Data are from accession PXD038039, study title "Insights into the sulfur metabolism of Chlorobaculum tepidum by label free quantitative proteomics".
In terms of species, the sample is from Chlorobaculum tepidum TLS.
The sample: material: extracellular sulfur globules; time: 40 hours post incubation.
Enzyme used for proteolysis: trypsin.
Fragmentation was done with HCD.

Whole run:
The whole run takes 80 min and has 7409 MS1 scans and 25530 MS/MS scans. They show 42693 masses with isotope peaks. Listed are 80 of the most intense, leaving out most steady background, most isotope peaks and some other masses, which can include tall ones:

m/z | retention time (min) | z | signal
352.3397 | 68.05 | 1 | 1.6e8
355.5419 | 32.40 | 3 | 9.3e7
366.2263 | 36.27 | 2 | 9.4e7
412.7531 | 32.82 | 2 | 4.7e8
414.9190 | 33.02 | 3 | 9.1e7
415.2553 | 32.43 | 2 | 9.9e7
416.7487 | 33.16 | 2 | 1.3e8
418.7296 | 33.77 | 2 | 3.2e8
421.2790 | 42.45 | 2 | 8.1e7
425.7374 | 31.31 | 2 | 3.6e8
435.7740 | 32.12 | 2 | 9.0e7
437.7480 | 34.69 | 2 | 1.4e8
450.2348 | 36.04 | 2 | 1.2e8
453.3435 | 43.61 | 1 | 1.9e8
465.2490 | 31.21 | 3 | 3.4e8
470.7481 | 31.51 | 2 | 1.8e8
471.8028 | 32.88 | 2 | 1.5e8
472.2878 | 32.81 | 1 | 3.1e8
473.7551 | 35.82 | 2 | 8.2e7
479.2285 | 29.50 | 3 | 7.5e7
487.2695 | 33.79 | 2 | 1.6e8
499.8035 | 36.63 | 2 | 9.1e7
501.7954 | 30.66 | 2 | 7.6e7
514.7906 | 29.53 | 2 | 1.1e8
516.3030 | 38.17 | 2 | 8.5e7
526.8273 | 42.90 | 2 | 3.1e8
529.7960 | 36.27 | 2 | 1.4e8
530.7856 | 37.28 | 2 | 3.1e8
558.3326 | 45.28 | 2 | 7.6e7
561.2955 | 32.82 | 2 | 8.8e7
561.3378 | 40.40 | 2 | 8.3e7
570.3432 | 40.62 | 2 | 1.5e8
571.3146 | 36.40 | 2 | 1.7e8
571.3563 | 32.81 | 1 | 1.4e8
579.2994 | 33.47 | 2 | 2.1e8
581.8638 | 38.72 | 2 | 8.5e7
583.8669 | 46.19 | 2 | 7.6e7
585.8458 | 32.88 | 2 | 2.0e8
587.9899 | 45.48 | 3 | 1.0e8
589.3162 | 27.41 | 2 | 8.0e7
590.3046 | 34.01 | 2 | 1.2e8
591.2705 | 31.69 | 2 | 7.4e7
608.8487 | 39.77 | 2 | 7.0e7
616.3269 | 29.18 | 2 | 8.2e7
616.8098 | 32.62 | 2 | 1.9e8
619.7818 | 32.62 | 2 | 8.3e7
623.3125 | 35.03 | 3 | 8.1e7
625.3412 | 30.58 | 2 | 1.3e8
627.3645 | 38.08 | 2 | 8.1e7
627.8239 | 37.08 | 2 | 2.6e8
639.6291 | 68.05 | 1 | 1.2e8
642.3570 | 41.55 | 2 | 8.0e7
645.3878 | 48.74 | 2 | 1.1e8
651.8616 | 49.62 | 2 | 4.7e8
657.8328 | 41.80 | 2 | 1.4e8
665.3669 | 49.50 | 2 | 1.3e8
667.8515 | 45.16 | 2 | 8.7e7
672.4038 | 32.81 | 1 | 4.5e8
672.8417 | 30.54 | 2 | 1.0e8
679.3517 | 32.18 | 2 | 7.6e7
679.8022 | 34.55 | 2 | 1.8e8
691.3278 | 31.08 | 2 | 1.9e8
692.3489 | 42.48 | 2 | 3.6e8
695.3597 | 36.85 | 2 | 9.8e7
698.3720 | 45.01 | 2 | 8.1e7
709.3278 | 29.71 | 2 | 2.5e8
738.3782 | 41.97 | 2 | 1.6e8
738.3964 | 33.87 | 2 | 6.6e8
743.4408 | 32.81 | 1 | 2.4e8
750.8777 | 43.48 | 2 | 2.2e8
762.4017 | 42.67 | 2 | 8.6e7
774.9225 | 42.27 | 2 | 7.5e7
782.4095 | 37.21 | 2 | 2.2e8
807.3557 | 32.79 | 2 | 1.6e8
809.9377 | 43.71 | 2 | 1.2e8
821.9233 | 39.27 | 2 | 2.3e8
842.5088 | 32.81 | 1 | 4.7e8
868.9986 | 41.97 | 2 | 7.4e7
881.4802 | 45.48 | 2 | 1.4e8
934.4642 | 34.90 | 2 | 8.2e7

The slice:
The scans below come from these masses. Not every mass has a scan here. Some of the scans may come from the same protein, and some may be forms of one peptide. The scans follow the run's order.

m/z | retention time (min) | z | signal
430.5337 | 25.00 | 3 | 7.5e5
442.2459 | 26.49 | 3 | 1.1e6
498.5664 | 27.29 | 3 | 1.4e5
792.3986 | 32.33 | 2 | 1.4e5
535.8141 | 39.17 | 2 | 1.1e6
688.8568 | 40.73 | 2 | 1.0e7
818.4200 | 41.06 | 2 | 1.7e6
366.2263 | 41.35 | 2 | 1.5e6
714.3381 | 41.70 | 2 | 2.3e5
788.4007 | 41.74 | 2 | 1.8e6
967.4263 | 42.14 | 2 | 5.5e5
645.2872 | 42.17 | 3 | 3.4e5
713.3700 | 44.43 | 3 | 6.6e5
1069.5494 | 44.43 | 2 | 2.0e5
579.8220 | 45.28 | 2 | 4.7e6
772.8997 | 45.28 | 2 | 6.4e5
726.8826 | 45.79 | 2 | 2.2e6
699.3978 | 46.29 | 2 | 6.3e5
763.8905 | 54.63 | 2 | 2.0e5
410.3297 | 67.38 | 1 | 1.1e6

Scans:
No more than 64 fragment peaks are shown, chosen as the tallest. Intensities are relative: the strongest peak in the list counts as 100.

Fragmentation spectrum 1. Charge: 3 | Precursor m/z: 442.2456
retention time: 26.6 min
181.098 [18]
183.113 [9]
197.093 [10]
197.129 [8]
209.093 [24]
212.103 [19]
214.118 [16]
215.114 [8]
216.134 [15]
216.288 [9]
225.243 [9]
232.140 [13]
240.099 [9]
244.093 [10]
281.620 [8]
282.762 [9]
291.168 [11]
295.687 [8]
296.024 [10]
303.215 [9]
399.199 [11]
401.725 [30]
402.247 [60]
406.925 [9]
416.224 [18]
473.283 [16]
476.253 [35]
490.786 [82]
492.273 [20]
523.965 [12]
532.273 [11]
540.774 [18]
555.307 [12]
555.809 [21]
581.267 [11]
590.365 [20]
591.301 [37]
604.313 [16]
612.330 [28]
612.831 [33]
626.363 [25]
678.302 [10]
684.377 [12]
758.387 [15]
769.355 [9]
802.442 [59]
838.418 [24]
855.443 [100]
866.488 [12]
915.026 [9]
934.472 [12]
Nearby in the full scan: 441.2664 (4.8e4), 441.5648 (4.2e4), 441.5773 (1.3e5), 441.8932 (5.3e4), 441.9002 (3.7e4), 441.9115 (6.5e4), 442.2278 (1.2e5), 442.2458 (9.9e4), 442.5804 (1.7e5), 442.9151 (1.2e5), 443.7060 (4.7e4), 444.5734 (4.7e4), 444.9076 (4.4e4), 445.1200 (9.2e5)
Best candidate: (pyro)-QPVSKPDSSLKR
Confidence: 90%
Source protein: SPOR domain-containing protein (CT1496, Q8KCC6)
Peak assignments:
181.098 [18] (a2)
183.113 [9] (unassigned)
197.093 [10] (unassigned)
197.129 [8] (unassigned)
209.093 [24] (b2)
212.103 [19] (unassigned)
214.118 [16] (unassigned)
215.114 [8] (unassigned)
216.134 [15] (unassigned)
216.288 [9] (unassigned)
225.243 [9] (unassigned)
232.140 [13] (unassigned)
240.099 [9] (unassigned)
244.093 [10] (unassigned)
281.620 [8] (unassigned)
282.762 [9] (unassigned)
291.168 [11] (unassigned)
295.687 [8] (y5^2)
296.024 [10] (unassigned)
303.215 [9] (y2)
399.199 [11] (unassigned)
401.725 [30] (y7^2)
402.247 [60] (unassigned)
406.925 [9] (unassigned)
416.224 [18] (unassigned)
473.283 [16] (unassigned)
476.253 [35] (unassigned)
490.786 [82] (unassigned)
492.273 [20] (unassigned)
523.965 [12] (unassigned)
532.273 [11] (unassigned)
540.774 [18] (unassigned)
555.307 [12] (unassigned)
555.809 [21] (unassigned)
581.267 [11] (unassigned)
590.365 [20] (y5)
591.301 [37] (unassigned)
604.313 [16] (unassigned)
612.330 [28] (unassigned)
612.831 [33] (unassigned)
626.363 [25] (unassigned)
678.302 [10] (unassigned)
684.377 [12] (unassigned)
758.387 [15] (unassigned)
769.355 [9] (unassigned)
802.442 [59] (y7)
838.418 [24] (unassigned)
855.443 [100] (unassigned)
866.488 [12] (unassigned)
915.026 [9] (unassigned)
934.472 [12] (unassigned)

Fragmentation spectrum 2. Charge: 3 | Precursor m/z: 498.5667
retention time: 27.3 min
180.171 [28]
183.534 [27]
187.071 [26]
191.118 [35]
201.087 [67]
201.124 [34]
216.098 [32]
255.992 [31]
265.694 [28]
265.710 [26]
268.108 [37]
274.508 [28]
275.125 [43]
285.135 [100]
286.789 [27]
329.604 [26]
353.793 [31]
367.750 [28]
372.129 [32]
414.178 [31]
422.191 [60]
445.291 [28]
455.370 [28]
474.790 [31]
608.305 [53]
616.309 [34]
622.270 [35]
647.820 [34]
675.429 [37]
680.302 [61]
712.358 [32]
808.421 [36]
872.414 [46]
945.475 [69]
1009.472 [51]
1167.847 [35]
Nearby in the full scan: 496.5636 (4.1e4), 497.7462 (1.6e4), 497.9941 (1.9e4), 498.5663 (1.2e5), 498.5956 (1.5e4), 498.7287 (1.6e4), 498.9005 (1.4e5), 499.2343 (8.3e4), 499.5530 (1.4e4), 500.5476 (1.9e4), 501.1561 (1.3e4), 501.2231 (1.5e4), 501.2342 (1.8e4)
Best candidate: AEFHHSIM(ox)SQYK
Confidence: 55%
Source protein: Desmoglein-1 (DSG1, Q02413, Homo sapiens), a common contaminant, if the peptide is right
Peak assignments:
180.171 [28] (unassigned)
183.534 [27] (unassigned)
187.071 [26] (unassigned)
191.118 [35] (unassigned)
201.087 [67] (b2)
201.124 [34] (unassigned)
216.098 [32] (unassigned)
255.992 [31] (unassigned)
265.694 [28] (unassigned)
265.710 [26] (unassigned)
268.108 [37] (unassigned)
274.508 [28] (unassigned)
275.125 [43] (unassigned)
285.135 [100] (unassigned)
286.789 [27] (unassigned)
329.604 [26] (unassigned)
353.793 [31] (unassigned)
367.750 [28] (unassigned)
372.129 [32] (unassigned)
414.178 [31] (unassigned)
422.191 [60] (unassigned)
445.291 [28] (unassigned)
455.370 [28] (unassigned)
474.790 [31] (unassigned)
608.305 [53] (y5-CH4SO)
616.309 [34] (unassigned)
622.270 [35] (b5)
647.820 [34] (unassigned)
675.429 [37] (unassigned)
680.302 [61] (unassigned)
712.358 [32] (unassigned)
808.421 [36] (y7-CH4SO)
872.414 [46] (y7)
945.475 [69] (y8-CH4SO)
1009.472 [51] (y8)
1167.847 [35] (unassigned)

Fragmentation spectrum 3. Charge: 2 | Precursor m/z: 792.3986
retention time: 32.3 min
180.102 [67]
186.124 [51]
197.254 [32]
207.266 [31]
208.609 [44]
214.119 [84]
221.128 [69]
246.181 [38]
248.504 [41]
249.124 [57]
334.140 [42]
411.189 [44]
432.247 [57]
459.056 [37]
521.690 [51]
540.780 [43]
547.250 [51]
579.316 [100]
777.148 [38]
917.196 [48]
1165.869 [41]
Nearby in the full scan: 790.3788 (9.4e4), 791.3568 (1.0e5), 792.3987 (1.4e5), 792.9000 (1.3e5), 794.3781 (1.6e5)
Best candidate: no confident match

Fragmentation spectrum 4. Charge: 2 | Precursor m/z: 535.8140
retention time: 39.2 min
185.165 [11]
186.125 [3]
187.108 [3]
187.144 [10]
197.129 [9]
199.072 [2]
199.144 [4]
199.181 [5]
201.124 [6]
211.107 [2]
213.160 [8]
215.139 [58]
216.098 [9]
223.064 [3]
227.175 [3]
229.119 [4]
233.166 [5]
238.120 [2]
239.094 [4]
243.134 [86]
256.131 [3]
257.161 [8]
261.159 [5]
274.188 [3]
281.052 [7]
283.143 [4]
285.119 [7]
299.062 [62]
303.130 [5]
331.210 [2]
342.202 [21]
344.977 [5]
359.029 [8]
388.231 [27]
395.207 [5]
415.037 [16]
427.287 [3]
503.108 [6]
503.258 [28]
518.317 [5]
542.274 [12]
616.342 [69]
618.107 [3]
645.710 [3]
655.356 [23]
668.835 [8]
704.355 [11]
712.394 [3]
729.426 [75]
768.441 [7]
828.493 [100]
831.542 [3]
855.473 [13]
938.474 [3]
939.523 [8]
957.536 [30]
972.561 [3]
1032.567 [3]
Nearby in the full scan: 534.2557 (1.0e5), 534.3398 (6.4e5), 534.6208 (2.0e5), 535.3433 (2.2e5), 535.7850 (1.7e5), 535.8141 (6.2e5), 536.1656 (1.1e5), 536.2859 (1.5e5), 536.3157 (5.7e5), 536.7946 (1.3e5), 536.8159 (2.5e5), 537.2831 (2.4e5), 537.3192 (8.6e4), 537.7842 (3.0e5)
Best candidate: IEVLIDNVR
Confidence: 99%
Source protein: DUF2141 domain-containing protein (CT1218, Q8KD37)
Peak assignments:
185.165 [11] (internal-VL-CO)
186.125 [3] (unassigned)
187.108 [3] (unassigned)
187.144 [10] (unassigned)
197.129 [9] (unassigned)
199.072 [2] (unassigned)
199.144 [4] (unassigned)
199.181 [5] (internal-LI-CO)
201.124 [6] (internal-EV-CO)
211.107 [2] (internal-EV-H2O)
213.160 [8] (internal-VL)
215.139 [58] (a2)
216.098 [9] (unassigned)
223.064 [3] (unassigned)
227.175 [3] (internal-LI)
229.119 [4] (internal-EV)
233.166 [5] (unassigned)
238.120 [2] (unassigned)
239.094 [4] (unassigned)
243.134 [86] (b2)
256.131 [3] (unassigned)
257.161 [8] (y2-NH3)
261.159 [5] (unassigned)
274.188 [3] (y2)
281.052 [7] (unassigned)
283.143 [4] (unassigned)
285.119 [7] (unassigned)
299.062 [62] (unassigned)
303.130 [5] (unassigned)
331.210 [2] (unassigned)
342.202 [21] (b3)
344.977 [5] (unassigned)
359.029 [8] (unassigned)
388.231 [27] (y3)
395.207 [5] (unassigned)
415.037 [16] (unassigned)
427.287 [3] (unassigned)
503.108 [6] (unassigned)
503.258 [28] (y4)
518.317 [5] (unassigned)
542.274 [12] (unassigned)
616.342 [69] (y5)
618.107 [3] (unassigned)
645.710 [3] (unassigned)
655.356 [23] (unassigned)
668.835 [8] (unassigned)
704.355 [11] (unassigned)
712.394 [3] (y6-NH3)
729.426 [75] (y6)
768.441 [7] (unassigned)
828.493 [100] (y7)
831.542 [3] (unassigned)
855.473 [13] (unassigned)
938.474 [3] (unassigned)
939.523 [8] (y8-H2O)
957.536 [30] (y8)
972.561 [3] (unassigned)
1032.567 [3] (unassigned)

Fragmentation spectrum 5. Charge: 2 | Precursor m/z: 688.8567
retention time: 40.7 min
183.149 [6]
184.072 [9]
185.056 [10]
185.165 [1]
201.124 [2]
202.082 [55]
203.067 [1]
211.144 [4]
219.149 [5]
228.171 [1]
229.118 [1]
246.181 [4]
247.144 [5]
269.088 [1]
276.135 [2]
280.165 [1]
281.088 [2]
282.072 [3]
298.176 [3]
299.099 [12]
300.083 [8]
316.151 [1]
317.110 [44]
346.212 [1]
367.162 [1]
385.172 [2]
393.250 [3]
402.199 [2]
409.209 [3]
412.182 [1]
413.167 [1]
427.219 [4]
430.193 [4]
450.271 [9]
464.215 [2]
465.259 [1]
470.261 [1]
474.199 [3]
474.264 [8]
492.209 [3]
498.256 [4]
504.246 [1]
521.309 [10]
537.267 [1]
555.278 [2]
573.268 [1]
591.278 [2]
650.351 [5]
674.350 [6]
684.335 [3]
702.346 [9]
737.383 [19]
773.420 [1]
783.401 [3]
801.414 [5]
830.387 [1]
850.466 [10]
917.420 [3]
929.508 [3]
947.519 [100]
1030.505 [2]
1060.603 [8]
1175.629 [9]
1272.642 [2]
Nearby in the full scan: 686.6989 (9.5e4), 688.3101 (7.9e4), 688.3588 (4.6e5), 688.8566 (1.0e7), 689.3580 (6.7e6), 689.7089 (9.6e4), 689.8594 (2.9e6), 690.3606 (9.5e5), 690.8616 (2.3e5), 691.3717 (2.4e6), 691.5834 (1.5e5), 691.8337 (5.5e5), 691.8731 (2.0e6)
Best candidate: NSDLPLSEAGFVK
Confidence: 99%
Source protein: Sulfide-quinone reductase (CT1087, Q8KDG3)
Peak assignments:
183.149 [6] (internal-LP-CO)
184.072 [9] (b2-H2O)
185.056 [10] (b2-NH3)
185.165 [1] (unassigned)
201.124 [2] (internal-LS)
202.082 [55] (b2)
203.067 [1] (internal-SD)
211.144 [4] (internal-LP)
219.149 [5] (internal-FV-CO)
228.171 [1] (y2-H2O)
229.118 [1] (internal-DL)
246.181 [4] (y2)
247.144 [5] (internal-FV)
269.088 [1] (unassigned)
276.135 [2] (internal-AGF)
280.165 [1] (internal-PLS-H2O)
281.088 [2] (unassigned)
282.072 [3] (unassigned)
298.176 [3] (internal-PLS)
299.099 [12] (b3-H2O)
300.083 [8] (b3-NH3)
316.151 [1] (internal-SDL)
317.110 [44] (b3)
346.212 [1] (unassigned)
367.162 [1] (unassigned)
385.172 [2] (unassigned)
393.250 [3] (y3)
402.199 [2] (a4)
409.209 [3] (unassigned)
412.182 [1] (b4-H2O)
413.167 [1] (b4-NH3)
427.219 [4] (internal-PLSE)
430.193 [4] (b4)
450.271 [9] (y4)
464.215 [2] (unassigned)
465.259 [1] (y9-H2O^2)
470.261 [1] (unassigned)
474.199 [3] (unassigned)
474.264 [8] (y9^2)
492.209 [3] (unassigned)
498.256 [4] (internal-PLSEA)
504.246 [1] (unassigned)
521.309 [10] (y5)
537.267 [1] (unassigned)
555.278 [2] (internal-PLSEAG)
573.268 [1] (unassigned)
591.278 [2] (unassigned)
650.351 [5] (y6)
674.350 [6] (unassigned)
684.335 [3] (unassigned)
702.346 [9] (unassigned)
737.383 [19] (y7)
773.420 [1] (unassigned)
783.401 [3] (unassigned)
801.414 [5] (unassigned)
830.387 [1] (unassigned)
850.466 [10] (y8)
917.420 [3] (unassigned)
929.508 [3] (y9-H2O)
947.519 [100] (y9)
1030.505 [2] (unassigned)
1060.603 [8] (y10)
1175.629 [9] (y11)
1272.642 [2] (unassigned)

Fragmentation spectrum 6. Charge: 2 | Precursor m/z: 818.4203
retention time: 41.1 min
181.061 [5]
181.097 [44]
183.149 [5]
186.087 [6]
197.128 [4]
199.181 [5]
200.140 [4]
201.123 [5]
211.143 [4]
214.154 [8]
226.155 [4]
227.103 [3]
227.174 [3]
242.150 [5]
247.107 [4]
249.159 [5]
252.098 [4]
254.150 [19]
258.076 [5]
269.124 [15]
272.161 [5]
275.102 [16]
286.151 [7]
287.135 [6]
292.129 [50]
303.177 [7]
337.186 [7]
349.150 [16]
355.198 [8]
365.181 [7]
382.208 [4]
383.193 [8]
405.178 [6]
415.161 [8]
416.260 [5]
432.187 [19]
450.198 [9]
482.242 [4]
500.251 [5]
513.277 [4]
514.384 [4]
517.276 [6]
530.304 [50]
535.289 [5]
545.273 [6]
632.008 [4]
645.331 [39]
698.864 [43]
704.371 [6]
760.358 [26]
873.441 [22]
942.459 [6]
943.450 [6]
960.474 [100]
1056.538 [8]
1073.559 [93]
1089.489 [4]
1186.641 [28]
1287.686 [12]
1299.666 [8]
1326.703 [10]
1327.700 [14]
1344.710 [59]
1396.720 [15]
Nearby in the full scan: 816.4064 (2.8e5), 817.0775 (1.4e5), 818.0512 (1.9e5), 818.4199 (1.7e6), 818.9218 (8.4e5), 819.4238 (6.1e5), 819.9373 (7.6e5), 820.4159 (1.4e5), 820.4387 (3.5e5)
Best candidate: YQGTILSIDDNLQR
Confidence: 99%
Source protein: Desmoglein-1 (DSG1, Q02413, Homo sapiens), a common contaminant
Peak assignments:
181.061 [5] (unassigned)
181.097 [44] (unassigned)
183.149 [5] (unassigned)
186.087 [6] (internal-QG)
197.128 [4] (unassigned)
199.181 [5] (internal-IL-CO)
200.140 [4] (unassigned)
201.123 [5] (internal-LS)
211.143 [4] (unassigned)
214.154 [8] (internal-LQ-CO)
226.155 [4] (unassigned)
227.103 [3] (unassigned)
227.174 [3] (internal-IL)
242.150 [5] (internal-LQ)
247.107 [4] (unassigned)
249.159 [5] (unassigned)
252.098 [4] (unassigned)
254.150 [19] (internal-GTI-H2O)
258.076 [5] (unassigned)
269.124 [15] (internal-QGT-H2O)
272.161 [5] (internal-GTI)
275.102 [16] (b2-NH3)
286.151 [7] (y2-NH3)
287.135 [6] (internal-QGT)
292.129 [50] (b2)
303.177 [7] (y2)
337.186 [7] (unassigned)
349.150 [16] (b3)
355.198 [8] (unassigned)
365.181 [7] (unassigned)
382.208 [4] (unassigned)
383.193 [8] (unassigned)
405.178 [6] (unassigned)
415.161 [8] (unassigned)
416.260 [5] (y3)
432.187 [19] (b4-H2O)
450.198 [9] (b4)
482.242 [4] (unassigned)
500.251 [5] (unassigned)
513.277 [4] (y4-NH3)
514.384 [4] (unassigned)
517.276 [6] (unassigned)
530.304 [50] (y4)
535.289 [5] (unassigned)
545.273 [6] (b5-H2O)
632.008 [4] (unassigned)
645.331 [39] (y5)
698.864 [43] (unassigned)
704.371 [6] (unassigned)
760.358 [26] (y6)
873.441 [22] (y7)
942.459 [6] (y8-H2O)
943.450 [6] (y8-NH3)
960.474 [100] (y8)
1056.538 [8] (y9-NH3)
1073.559 [93] (y9)
1089.489 [4] (unassigned)
1186.641 [28] (y10)
1287.686 [12] (y11)
1299.666 [8] (unassigned)
1326.703 [10] (y12-H2O)
1327.700 [14] (y12-H2O isotope)
1344.710 [59] (y12)
1396.720 [15] (unassigned)

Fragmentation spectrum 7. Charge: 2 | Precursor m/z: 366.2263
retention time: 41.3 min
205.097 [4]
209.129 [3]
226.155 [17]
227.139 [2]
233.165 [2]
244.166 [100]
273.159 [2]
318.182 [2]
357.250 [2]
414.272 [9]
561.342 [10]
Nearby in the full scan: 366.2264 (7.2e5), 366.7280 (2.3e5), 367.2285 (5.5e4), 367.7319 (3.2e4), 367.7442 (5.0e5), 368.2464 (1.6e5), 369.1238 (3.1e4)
Best candidate: GLFGIPK
Confidence: 99%
Source protein: DUF2141 domain-containing protein (CT1218, Q8KD37)
Peak assignments:
205.097 [4] (internal-FG)
209.129 [3] (unassigned)
226.155 [17] (y2-H2O)
227.139 [2] (y2-NH3)
233.165 [2] (unassigned)
244.166 [100] (y2)
273.159 [2] (unassigned)
318.182 [2] (b3)
357.250 [2] (y3)
414.272 [9] (y4)
561.342 [10] (y5)

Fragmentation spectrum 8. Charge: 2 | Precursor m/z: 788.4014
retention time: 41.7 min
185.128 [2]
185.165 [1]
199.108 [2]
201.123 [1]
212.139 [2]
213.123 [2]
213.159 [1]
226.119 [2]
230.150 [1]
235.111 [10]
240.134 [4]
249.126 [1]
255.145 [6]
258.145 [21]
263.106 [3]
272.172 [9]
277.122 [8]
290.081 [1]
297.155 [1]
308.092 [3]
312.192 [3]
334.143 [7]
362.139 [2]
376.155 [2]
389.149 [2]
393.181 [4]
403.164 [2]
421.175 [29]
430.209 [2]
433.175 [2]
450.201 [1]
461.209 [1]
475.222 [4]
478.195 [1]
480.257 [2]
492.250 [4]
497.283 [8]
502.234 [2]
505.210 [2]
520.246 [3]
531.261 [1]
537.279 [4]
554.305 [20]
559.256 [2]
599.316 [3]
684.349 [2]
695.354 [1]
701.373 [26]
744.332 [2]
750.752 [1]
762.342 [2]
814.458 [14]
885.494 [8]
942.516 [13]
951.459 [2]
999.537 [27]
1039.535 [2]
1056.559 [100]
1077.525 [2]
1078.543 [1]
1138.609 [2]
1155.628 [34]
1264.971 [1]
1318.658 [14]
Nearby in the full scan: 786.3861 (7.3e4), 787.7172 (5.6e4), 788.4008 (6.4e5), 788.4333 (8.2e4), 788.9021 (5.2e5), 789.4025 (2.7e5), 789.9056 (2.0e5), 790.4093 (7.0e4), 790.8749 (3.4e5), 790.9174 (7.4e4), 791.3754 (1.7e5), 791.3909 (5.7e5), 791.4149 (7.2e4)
Best candidate: SGLM(diox)VGGGAIFGPQPR
Confidence: 90%
Source protein: Large ribosomal subunit protein uL4 (rplD, Q8KAH3)
Peak assignments:
185.128 [2] (internal-AI)
185.165 [1] (unassigned)
199.108 [2] (unassigned)
201.123 [1] (unassigned)
212.139 [2] (unassigned)
213.123 [2] (unassigned)
213.159 [1] (unassigned)
226.119 [2] (internal-PQ)
230.150 [1] (a3)
235.111 [10] (internal-M(diox)V-CO)
240.134 [4] (b3-H2O)
249.126 [1] (internal-LM(diox)-CO)
255.145 [6] (y2-NH3)
258.145 [21] (b3)
263.106 [3] (internal-M(diox)V)
272.172 [9] (y2)
277.122 [8] (internal-LM(diox))
290.081 [1] (unassigned)
297.155 [1] (unassigned)
308.092 [3] (unassigned)
312.192 [3] (unassigned)
334.143 [7] (internal-GLM(diox))
362.139 [2] (unassigned)
376.155 [2] (unassigned)
389.149 [2] (unassigned)
393.181 [4] (a4)
403.164 [2] (b4-H2O)
421.175 [29] (b4)
430.209 [2] (internal-FGPQ)
433.175 [2] (unassigned)
450.201 [1] (unassigned)
461.209 [1] (unassigned)
475.222 [4] (unassigned)
478.195 [1] (unassigned)
480.257 [2] (y4-NH3)
492.250 [4] (a5)
497.283 [8] (y4)
502.234 [2] (b5-H2O)
505.210 [2] (unassigned)
520.246 [3] (b5)
531.261 [1] (unassigned)
537.279 [4] (y5-NH3)
554.305 [20] (y5)
559.256 [2] (b6-H2O)
599.316 [3] (unassigned)
684.349 [2] (y6-NH3)
695.354 [1] (unassigned)
701.373 [26] (y6)
744.332 [2] (b9-H2O)
750.752 [1] (unassigned)
762.342 [2] (b9)
814.458 [14] (y7)
885.494 [8] (y8)
942.516 [13] (y9)
951.459 [2] (unassigned)
999.537 [27] (y10)
1039.535 [2] (y11-NH3)
1056.559 [100] (y11)
1077.525 [2] (unassigned)
1078.543 [1] (unassigned)
1138.609 [2] (y12-NH3)
1155.628 [34] (y12)
1264.971 [1] (unassigned)
1318.658 [14] (y13)

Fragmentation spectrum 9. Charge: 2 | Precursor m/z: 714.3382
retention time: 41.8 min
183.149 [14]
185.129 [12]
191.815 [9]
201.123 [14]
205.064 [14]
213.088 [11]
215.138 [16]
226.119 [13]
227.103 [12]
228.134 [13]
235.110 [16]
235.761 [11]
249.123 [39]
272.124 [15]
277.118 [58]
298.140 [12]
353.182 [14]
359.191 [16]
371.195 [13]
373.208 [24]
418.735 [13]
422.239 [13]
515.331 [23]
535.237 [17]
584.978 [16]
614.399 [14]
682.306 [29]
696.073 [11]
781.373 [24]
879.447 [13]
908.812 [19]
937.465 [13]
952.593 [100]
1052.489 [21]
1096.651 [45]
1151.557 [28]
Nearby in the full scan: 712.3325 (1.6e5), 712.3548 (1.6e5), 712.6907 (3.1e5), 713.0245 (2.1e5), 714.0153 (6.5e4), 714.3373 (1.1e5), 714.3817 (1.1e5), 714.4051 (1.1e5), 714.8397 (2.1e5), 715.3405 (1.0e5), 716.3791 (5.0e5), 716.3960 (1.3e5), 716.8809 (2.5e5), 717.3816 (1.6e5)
Best candidate: FEVDGVVFEDGSK
Confidence: 99%
Source protein: Sulfide-quinone reductase (CT1087, Q8KDG3)
Peak assignments:
183.149 [14] (unassigned)
185.129 [12] (unassigned)
191.815 [9] (unassigned)
201.123 [14] (unassigned)
205.064 [14] (unassigned)
213.088 [11] (unassigned)
215.138 [16] (unassigned)
226.119 [13] (unassigned)
227.103 [12] (unassigned)
228.134 [13] (unassigned)
235.110 [16] (unassigned)
235.761 [11] (unassigned)
249.123 [39] (a2)
272.124 [15] (internal-VDG)
277.118 [58] (b2)
298.140 [12] (unassigned)
353.182 [14] (unassigned)
359.191 [16] (unassigned)
371.195 [13] (internal-VDGV)
373.208 [24] (unassigned)
418.735 [13] (unassigned)
422.239 [13] (unassigned)
515.331 [23] (unassigned)
535.237 [17] (y5)
584.978 [16] (unassigned)
614.399 [14] (unassigned)
682.306 [29] (y6)
696.073 [11] (unassigned)
781.373 [24] (y7)
879.447 [13] (unassigned)
908.812 [19] (unassigned)
937.465 [13] (y9)
952.593 [100] (unassigned)
1052.489 [21] (y10)
1096.651 [45] (unassigned)
1151.557 [28] (y11)

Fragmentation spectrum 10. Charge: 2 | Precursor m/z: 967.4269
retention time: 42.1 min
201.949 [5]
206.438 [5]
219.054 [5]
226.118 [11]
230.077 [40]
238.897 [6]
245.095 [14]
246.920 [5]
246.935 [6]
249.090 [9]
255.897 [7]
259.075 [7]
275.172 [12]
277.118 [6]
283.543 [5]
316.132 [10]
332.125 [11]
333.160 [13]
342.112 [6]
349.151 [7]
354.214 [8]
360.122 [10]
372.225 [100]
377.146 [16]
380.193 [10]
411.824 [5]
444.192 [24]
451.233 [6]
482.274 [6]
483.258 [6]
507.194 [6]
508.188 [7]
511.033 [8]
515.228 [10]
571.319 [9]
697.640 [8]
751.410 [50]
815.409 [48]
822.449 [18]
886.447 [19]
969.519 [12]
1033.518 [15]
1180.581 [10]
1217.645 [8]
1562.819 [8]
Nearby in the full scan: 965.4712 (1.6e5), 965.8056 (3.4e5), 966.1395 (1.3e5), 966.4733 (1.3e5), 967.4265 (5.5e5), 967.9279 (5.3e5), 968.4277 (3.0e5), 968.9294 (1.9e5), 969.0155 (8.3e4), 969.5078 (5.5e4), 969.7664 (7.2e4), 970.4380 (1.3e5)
Best candidate: DNFEM(ox)TFFAPM(ox)AQPGAK
Confidence: 99%
Source protein: Sulfide-quinone reductase (CT1087, Q8KDG3)
Peak assignments:
201.949 [5] (unassigned)
206.438 [5] (unassigned)
219.054 [5] (unassigned)
226.118 [11] (internal-QP)
230.077 [40] (b2)
238.897 [6] (unassigned)
245.095 [14] (internal-PM(ox))
246.920 [5] (unassigned)
246.935 [6] (unassigned)
249.090 [9] (internal-M(ox)T)
255.897 [7] (unassigned)
259.075 [7] (unassigned)
275.172 [12] (y3)
277.118 [6] (internal-FE)
283.543 [5] (unassigned)
316.132 [10] (internal-APM(ox))
332.125 [11] (unassigned)
333.160 [13] (unassigned)
342.112 [6] (unassigned)
349.151 [7] (a3)
354.214 [8] (y4-H2O)
360.122 [10] (b3-NH3)
372.225 [100] (y4)
377.146 [16] (b3)
380.193 [10] (unassigned)
411.824 [5] (unassigned)
444.192 [24] (internal-PM(ox)AQ)
451.233 [6] (unassigned)
482.274 [6] (unassigned)
483.258 [6] (y5-NH3)
507.194 [6] (unassigned)
508.188 [7] (unassigned)
511.033 [8] (unassigned)
515.228 [10] (unassigned)
571.319 [9] (y6)
697.640 [8] (unassigned)
751.410 [50] (y8-CH4SO)
815.409 [48] (y8)
822.449 [18] (y9-CH4SO)
886.447 [19] (y9)
969.519 [12] (y10-CH4SO)
1033.518 [15] (y10)
1180.581 [10] (y11)
1217.645 [8] (unassigned)
1562.819 [8] (unassigned)

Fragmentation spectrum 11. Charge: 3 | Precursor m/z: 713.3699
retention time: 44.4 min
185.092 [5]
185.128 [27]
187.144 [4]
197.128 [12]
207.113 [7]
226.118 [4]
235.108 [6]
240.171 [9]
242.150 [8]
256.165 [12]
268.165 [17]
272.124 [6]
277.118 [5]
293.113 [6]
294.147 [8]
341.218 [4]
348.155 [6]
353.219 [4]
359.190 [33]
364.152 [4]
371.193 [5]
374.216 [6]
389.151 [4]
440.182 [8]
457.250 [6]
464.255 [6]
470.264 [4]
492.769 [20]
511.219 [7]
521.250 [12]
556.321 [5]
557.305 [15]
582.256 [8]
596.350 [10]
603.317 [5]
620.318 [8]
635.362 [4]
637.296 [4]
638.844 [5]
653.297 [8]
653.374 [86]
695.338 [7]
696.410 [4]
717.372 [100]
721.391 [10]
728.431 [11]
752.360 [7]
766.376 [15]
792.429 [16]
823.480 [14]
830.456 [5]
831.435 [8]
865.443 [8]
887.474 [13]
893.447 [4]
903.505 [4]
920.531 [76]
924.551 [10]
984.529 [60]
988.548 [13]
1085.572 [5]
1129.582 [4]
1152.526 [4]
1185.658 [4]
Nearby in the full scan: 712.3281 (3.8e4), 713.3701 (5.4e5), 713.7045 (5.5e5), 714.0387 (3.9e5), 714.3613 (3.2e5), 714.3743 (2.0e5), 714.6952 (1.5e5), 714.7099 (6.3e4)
Best candidate: LAAYEFAVSTTPGLPVM(ox)QAR
Confidence: 99%
Source protein: SPOR domain-containing protein (CT1496, Q8KCC6)
Peak assignments:
185.092 [5] (unassigned)
185.128 [27] (b2)
187.144 [4] (unassigned)
197.128 [12] (unassigned)
207.113 [7] (unassigned)
226.118 [4] (unassigned)
235.108 [6] (unassigned)
240.171 [9] (unassigned)
242.150 [8] (unassigned)
256.165 [12] (b3)
268.165 [17] (internal-PGL)
272.124 [6] (unassigned)
277.118 [5] (unassigned)
293.113 [6] (unassigned)
294.147 [8] (unassigned)
341.218 [4] (unassigned)
348.155 [6] (internal-EFA)
353.219 [4] (unassigned)
359.190 [33] (y6^2)
364.152 [4] (internal-AYE)
371.193 [5] (unassigned)
374.216 [6] (y3)
389.151 [4] (unassigned)
440.182 [8] (internal-YEF)
457.250 [6] (y4-CH4SO)
464.255 [6] (unassigned)
470.264 [4] (unassigned)
492.769 [20] (y9^2)
511.219 [7] (internal-AYEF)
521.250 [12] (y4)
556.321 [5] (y5-CH4SO)
557.305 [15] (unassigned)
582.256 [8] (unassigned)
596.350 [10] (unassigned)
603.317 [5] (unassigned)
620.318 [8] (y5)
635.362 [4] (unassigned)
637.296 [4] (unassigned)
638.844 [5] (unassigned)
653.297 [8] (unassigned)
653.374 [86] (y6-CH4SO)
695.338 [7] (b6)
696.410 [4] (unassigned)
717.372 [100] (y6)
721.391 [10] (unassigned)
728.431 [11] (unassigned)
752.360 [7] (unassigned)
766.376 [15] (b7)
792.429 [16] (unassigned)
823.480 [14] (y8-CH4SO)
830.456 [5] (y7)
831.435 [8] (unassigned)
865.443 [8] (b8)
887.474 [13] (y8)
893.447 [4] (unassigned)
903.505 [4] (unassigned)
920.531 [76] (y9-CH4SO)
924.551 [10] (unassigned)
984.529 [60] (y9)
988.548 [13] (unassigned)
1085.572 [5] (y10)
1129.582 [4] (unassigned)
1152.526 [4] (unassigned)
1185.658 [4] (unassigned)

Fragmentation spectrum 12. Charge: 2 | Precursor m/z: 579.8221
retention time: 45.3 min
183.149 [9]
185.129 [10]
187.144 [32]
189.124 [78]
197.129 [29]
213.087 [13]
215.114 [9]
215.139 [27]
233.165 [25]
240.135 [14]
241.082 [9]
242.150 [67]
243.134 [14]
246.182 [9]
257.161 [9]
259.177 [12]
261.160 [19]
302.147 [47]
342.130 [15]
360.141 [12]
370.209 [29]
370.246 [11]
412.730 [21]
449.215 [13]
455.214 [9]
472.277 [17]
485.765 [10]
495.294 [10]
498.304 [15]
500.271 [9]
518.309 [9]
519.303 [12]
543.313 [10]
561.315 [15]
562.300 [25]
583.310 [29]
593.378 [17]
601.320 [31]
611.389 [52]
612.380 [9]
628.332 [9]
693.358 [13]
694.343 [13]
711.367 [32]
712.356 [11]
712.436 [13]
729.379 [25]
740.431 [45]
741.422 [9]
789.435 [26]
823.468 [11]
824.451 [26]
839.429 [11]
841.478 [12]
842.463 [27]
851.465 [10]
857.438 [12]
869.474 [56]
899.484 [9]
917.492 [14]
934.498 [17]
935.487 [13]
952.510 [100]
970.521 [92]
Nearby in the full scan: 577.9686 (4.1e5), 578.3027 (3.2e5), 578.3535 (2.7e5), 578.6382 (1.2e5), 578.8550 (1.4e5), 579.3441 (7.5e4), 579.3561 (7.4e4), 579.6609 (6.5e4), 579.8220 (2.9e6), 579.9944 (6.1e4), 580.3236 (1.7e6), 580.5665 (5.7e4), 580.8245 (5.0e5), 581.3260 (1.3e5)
Best candidate: GALQKIEETLG
Confidence: 99%
Source protein: Large ribosomal subunit protein uL4 (rplD, Q8KAH3)
Peak assignments:
183.149 [9] (unassigned)
185.129 [10] (internal-AL)
187.144 [32] (internal-TL-CO)
189.124 [78] (y2)
197.129 [29] (internal-TL-H2O)
213.087 [13] (unassigned)
215.114 [9] (unassigned)
215.139 [27] (internal-TL)
233.165 [25] (unassigned)
240.135 [14] (unassigned)
241.082 [9] (unassigned)
242.150 [67] (b3)
243.134 [14] (internal-IE)
246.182 [9] (unassigned)
257.161 [9] (internal-QK)
259.177 [12] (unassigned)
261.160 [19] (unassigned)
302.147 [47] (unassigned)
342.130 [15] (internal-EET-H2O)
360.141 [12] (internal-EET)
370.209 [29] (b4)
370.246 [11] (internal-LQK)
412.730 [21] (unassigned)
449.215 [13] (unassigned)
455.214 [9] (unassigned)
472.277 [17] (unassigned)
485.765 [10] (b9^2)
495.294 [10] (unassigned)
498.304 [15] (b5)
500.271 [9] (internal-KIEE)
518.309 [9] (unassigned)
519.303 [12] (unassigned)
543.313 [10] (unassigned)
561.315 [15] (unassigned)
562.300 [25] (unassigned)
583.310 [29] (unassigned)
593.378 [17] (b6-H2O)
601.320 [31] (unassigned)
611.389 [52] (b6)
612.380 [9] (unassigned)
628.332 [9] (unassigned)
693.358 [13] (unassigned)
694.343 [13] (unassigned)
711.367 [32] (unassigned)
712.356 [11] (unassigned)
712.436 [13] (a7)
729.379 [25] (unassigned)
740.431 [45] (b7)
741.422 [9] (unassigned)
789.435 [26] (y7)
823.468 [11] (unassigned)
824.451 [26] (unassigned)
839.429 [11] (unassigned)
841.478 [12] (a8)
842.463 [27] (unassigned)
851.465 [10] (b8-H2O)
857.438 [12] (unassigned)
869.474 [56] (b8)
899.484 [9] (y8-H2O)
917.492 [14] (y8)
934.498 [17] (unassigned)
935.487 [13] (unassigned)
952.510 [100] (b9-H2O)
970.521 [92] (b9)

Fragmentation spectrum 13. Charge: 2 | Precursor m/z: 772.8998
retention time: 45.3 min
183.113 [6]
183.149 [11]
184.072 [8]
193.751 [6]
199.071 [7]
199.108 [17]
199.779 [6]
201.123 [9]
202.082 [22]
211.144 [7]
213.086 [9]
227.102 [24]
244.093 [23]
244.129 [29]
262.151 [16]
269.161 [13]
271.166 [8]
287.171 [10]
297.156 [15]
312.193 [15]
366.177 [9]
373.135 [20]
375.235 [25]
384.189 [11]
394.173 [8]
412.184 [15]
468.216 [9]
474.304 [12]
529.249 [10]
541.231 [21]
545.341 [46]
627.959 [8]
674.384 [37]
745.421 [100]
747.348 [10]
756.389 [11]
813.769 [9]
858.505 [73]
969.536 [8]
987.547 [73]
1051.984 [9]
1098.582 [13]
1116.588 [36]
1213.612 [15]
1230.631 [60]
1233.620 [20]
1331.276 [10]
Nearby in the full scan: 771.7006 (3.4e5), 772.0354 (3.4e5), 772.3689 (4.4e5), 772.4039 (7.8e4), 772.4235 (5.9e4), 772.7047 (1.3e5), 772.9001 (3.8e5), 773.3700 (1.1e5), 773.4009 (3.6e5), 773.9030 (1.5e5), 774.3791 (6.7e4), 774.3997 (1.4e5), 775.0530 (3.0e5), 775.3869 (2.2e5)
Best candidate: GGSLNEEIAEAVLSR
Confidence: 99%
Source protein: Ribosomal RNA small subunit methyltransferase G (rsmG, Q8KAK0)
Peak assignments:
183.113 [6] (internal-SL-H2O)
183.149 [11] (unassigned)
184.072 [8] (b3-H2O)
193.751 [6] (unassigned)
199.071 [7] (unassigned)
199.108 [17] (unassigned)
199.779 [6] (unassigned)
201.123 [9] (internal-SL)
202.082 [22] (b3)
211.144 [7] (unassigned)
213.086 [9] (unassigned)
227.102 [24] (unassigned)
244.093 [23] (internal-NE)
244.129 [29] (unassigned)
262.151 [16] (y2)
269.161 [13] (unassigned)
271.166 [8] (unassigned)
287.171 [10] (unassigned)
297.156 [15] (b4-H2O)
312.193 [15] (unassigned)
366.177 [9] (unassigned)
373.135 [20] (internal-NEE)
375.235 [25] (y3)
384.189 [11] (unassigned)
394.173 [8] (unassigned)
412.184 [15] (b5-NH3)
468.216 [9] (unassigned)
474.304 [12] (y4)
529.249 [10] (unassigned)
541.231 [21] (b6-NH3)
545.341 [46] (y5)
627.959 [8] (unassigned)
674.384 [37] (y6)
745.421 [100] (y7)
747.348 [10] (unassigned)
756.389 [11] (unassigned)
813.769 [9] (unassigned)
858.505 [73] (y8)
969.536 [8] (y9-H2O)
987.547 [73] (y9)
1051.984 [9] (unassigned)
1098.582 [13] (y10-H2O)
1116.588 [36] (y10)
1213.612 [15] (y11-NH3)
1230.631 [60] (y11)
1233.620 [20] (unassigned)
1331.276 [10] (unassigned)

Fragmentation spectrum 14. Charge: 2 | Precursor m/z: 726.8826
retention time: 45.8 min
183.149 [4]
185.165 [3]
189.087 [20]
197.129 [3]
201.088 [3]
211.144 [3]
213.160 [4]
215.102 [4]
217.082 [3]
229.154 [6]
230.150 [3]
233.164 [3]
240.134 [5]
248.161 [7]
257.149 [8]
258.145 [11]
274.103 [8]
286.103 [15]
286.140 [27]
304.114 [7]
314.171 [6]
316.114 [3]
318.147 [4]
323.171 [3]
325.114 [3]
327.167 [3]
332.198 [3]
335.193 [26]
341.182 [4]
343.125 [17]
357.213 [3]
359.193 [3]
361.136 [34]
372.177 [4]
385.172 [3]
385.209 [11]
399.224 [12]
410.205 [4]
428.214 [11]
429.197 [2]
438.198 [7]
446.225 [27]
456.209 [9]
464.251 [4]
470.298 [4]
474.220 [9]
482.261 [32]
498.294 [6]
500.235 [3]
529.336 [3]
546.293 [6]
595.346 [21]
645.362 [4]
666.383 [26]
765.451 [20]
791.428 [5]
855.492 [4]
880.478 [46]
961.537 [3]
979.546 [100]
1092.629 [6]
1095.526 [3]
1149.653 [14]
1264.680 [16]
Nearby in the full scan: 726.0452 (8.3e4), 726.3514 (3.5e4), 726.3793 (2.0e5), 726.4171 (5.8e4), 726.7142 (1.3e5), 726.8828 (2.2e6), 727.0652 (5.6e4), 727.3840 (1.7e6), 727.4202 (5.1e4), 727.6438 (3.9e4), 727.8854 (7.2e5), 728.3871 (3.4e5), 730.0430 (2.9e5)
Best candidate: STDGIVDVALFSTK
Confidence: 99%
Source protein: DUF2141 domain-containing protein (CT1218, Q8KD37)
Peak assignments:
183.149 [4] (unassigned)
185.165 [3] (internal-IV-CO)
189.087 [20] (b2)
197.129 [3] (unassigned)
201.088 [3] (unassigned)
211.144 [3] (unassigned)
213.160 [4] (internal-IV)
215.102 [4] (internal-VD)
217.082 [3] (internal-TD)
229.154 [6] (unassigned)
230.150 [3] (y2-H2O)
233.164 [3] (unassigned)
240.134 [5] (unassigned)
248.161 [7] (y2)
257.149 [8] (unassigned)
258.145 [11] (unassigned)
274.103 [8] (internal-TDG)
286.103 [15] (b3-H2O)
286.140 [27] (internal-DGI)
304.114 [7] (b3)
314.171 [6] (internal-VDV)
316.114 [3] (unassigned)
318.147 [4] (unassigned)
323.171 [3] (unassigned)
325.114 [3] (unassigned)
327.167 [3] (unassigned)
332.198 [3] (internal-ALF)
335.193 [26] (y3)
341.182 [4] (unassigned)
343.125 [17] (b4-H2O)
357.213 [3] (unassigned)
359.193 [3] (unassigned)
361.136 [34] (b4)
372.177 [4] (unassigned)
385.172 [3] (unassigned)
385.209 [11] (internal-DGIV)
399.224 [12] (internal-DVAL)
410.205 [4] (unassigned)
428.214 [11] (unassigned)
429.197 [2] (unassigned)
438.198 [7] (unassigned)
446.225 [27] (a5)
456.209 [9] (b5-H2O)
464.251 [4] (y4-H2O)
470.298 [4] (unassigned)
474.220 [9] (b5)
482.261 [32] (y4)
498.294 [6] (unassigned)
500.235 [3] (unassigned)
529.336 [3] (unassigned)
546.293 [6] (unassigned)
595.346 [21] (y5)
645.362 [4] (unassigned)
666.383 [26] (y6)
765.451 [20] (y7)
791.428 [5] (unassigned)
855.492 [4] (unassigned)
880.478 [46] (y8)
961.537 [3] (y9-H2O)
979.546 [100] (y9)
1092.629 [6] (y10)
1095.526 [3] (unassigned)
1149.653 [14] (y11)
1264.680 [16] (y12)

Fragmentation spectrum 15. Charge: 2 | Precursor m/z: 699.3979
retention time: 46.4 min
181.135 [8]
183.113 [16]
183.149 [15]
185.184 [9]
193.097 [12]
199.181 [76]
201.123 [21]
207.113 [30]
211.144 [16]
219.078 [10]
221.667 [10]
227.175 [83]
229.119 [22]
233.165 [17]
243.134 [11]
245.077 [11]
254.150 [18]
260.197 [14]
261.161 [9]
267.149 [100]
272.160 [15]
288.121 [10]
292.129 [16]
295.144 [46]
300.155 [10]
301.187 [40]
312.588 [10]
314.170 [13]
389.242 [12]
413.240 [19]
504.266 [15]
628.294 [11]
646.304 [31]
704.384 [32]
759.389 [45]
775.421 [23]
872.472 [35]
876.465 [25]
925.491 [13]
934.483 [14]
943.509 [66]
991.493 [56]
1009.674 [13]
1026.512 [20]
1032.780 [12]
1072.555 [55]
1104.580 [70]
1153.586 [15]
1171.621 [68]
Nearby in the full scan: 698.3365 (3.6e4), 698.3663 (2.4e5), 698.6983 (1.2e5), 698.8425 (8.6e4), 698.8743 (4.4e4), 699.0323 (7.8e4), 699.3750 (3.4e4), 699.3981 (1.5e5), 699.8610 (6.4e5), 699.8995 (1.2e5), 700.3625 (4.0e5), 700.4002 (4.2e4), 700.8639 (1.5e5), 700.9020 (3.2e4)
Best candidate: ILVEALLTEDGPK
Confidence: 99%
Source protein: SPOR domain-containing protein (CT1496, Q8KCC6)
Peak assignments:
181.135 [8] (unassigned)
183.113 [16] (unassigned)
183.149 [15] (unassigned)
185.184 [9] (unassigned)
193.097 [12] (unassigned)
199.181 [76] (a2)
201.123 [21] (unassigned)
207.113 [30] (unassigned)
211.144 [16] (unassigned)
219.078 [10] (unassigned)
221.667 [10] (unassigned)
227.175 [83] (b2)
229.119 [22] (unassigned)
233.165 [17] (unassigned)
243.134 [11] (unassigned)
245.077 [11] (unassigned)
254.150 [18] (unassigned)
260.197 [14] (unassigned)
261.161 [9] (unassigned)
267.149 [100] (unassigned)
272.160 [15] (unassigned)
288.121 [10] (unassigned)
292.129 [16] (unassigned)
295.144 [46] (unassigned)
300.155 [10] (internal-VEA)
301.187 [40] (y3)
312.588 [10] (unassigned)
314.170 [13] (internal-EAL)
389.242 [12] (unassigned)
413.240 [19] (internal-LVEA)
504.266 [15] (unassigned)
628.294 [11] (y6-H2O)
646.304 [31] (y6)
704.384 [32] (unassigned)
759.389 [45] (y7)
775.421 [23] (unassigned)
872.472 [35] (y8)
876.465 [25] (unassigned)
925.491 [13] (y9-H2O)
934.483 [14] (unassigned)
943.509 [66] (y9)
991.493 [56] (unassigned)
1009.674 [13] (unassigned)
1026.512 [20] (unassigned)
1032.780 [12] (unassigned)
1072.555 [55] (y10)
1104.580 [70] (unassigned)
1153.586 [15] (unassigned)
1171.621 [68] (y11)
Likely co-fragmented peptide: FFIDTASLDEIK [z=2] - y2 (260.197), b2 (295.144), y3 (389.242), y4 (504.266), y6 (704.384), y7 (775.421), y8 (876.465), y9 (991.493), y10 (1104.580)

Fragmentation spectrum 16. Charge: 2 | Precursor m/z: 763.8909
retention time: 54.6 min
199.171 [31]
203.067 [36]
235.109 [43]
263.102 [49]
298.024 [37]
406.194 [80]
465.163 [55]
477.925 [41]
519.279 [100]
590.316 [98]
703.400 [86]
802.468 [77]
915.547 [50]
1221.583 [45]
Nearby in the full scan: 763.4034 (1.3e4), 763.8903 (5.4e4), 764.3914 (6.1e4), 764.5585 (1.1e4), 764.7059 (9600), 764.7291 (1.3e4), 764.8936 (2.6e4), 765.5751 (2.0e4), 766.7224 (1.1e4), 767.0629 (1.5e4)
Best candidate: SDFDFLVIALGSDK
Confidence: 99%
Source protein: Sulfide-quinone reductase (CT1087, Q8KDG3)
Peak assignments:
199.171 [31] (unassigned)
203.067 [36] (b2)
235.109 [43] (internal-DF-CO)
263.102 [49] (internal-DF)
298.024 [37] (unassigned)
406.194 [80] (y4)
465.163 [55] (b4)
477.925 [41] (unassigned)
519.279 [100] (y5)
590.316 [98] (y6)
703.400 [86] (y7)
802.468 [77] (y8)
915.547 [50] (y9)
1221.583 [45] (unassigned)

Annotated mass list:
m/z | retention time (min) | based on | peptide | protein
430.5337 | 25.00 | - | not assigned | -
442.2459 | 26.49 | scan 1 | (pyro)-QPVSKPDSSLKR | SPOR domain-containing protein (Q8KCC6)
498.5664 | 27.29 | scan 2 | AEFHHSIM(ox)SQYK (uncertain) | DSG1 of Homo sapiens, a contaminant, if the peptide is right
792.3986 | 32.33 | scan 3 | not assigned | -
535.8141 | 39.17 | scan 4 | IEVLIDNVR | DUF2141 domain-containing protein (Q8KD37)
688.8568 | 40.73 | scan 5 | NSDLPLSEAGFVK | Sulfide-quinone reductase (Q8KDG3)
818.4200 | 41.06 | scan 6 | YQGTILSIDDNLQR | DSG1 of Homo sapiens, a contaminant
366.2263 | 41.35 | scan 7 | GLFGIPK | DUF2141 domain-containing protein (Q8KD37)
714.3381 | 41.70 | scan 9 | FEVDGVVFEDGSK | Sulfide-quinone reductase (Q8KDG3)
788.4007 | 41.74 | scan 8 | SGLM(diox)VGGGAIFGPQPR | rplD
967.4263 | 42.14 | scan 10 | DNFEM(ox)TFFAPM(ox)AQPGAK | Sulfide-quinone reductase (Q8KDG3)
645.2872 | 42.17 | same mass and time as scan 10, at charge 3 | DNFEM(ox)TFFAPM(ox)AQPGAK | Sulfide-quinone reductase (Q8KDG3)
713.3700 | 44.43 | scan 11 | LAAYEFAVSTTPGLPVM(ox)QAR | SPOR domain-containing protein (Q8KCC6)
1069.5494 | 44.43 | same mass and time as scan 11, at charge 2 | LAAYEFAVSTTPGLPVM(ox)QAR | SPOR domain-containing protein (Q8KCC6)
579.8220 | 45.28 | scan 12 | GALQKIEETLG | rplD
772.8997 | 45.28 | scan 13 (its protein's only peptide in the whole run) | GGSLNEEIAEAVLSR | rsmG (rests on one peptide)
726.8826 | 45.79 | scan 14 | STDGIVDVALFSTK | DUF2141 domain-containing protein (Q8KD37)
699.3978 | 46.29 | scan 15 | ILVEALLTEDGPK | SPOR domain-containing protein (Q8KCC6)
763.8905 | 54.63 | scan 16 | SDFDFLVIALGSDK | Sulfide-quinone reductase (Q8KDG3)
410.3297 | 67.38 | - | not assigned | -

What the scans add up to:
- Scans 1, 11 and 15: 3 peptides of SPOR domain-containing protein (CT1496, Q8KCC6). These scans cover residues 72-84, 109-128 and 148-159 of its 259 residues.
- Scans 4, 7 and 14: 3 peptides of DUF2141 domain-containing protein (CT1218, Q8KD37). These scans cover residues 30-52 and 103-109 of its 157 residues.
- Scans 5, 9, 10 and 16: 4 peptides of Sulfide-quinone reductase (CT1087, Q8KDG3). These scans cover residues 94-107, 181-197, 226-238 and 258-270 of its 390 residues.
- Scans 8 and 12: 2 peptides of Large ribosomal subunit protein uL4 (rplD, Q8KAH3). These scans cover residues 80-95 and 198-208 of its 208 residues.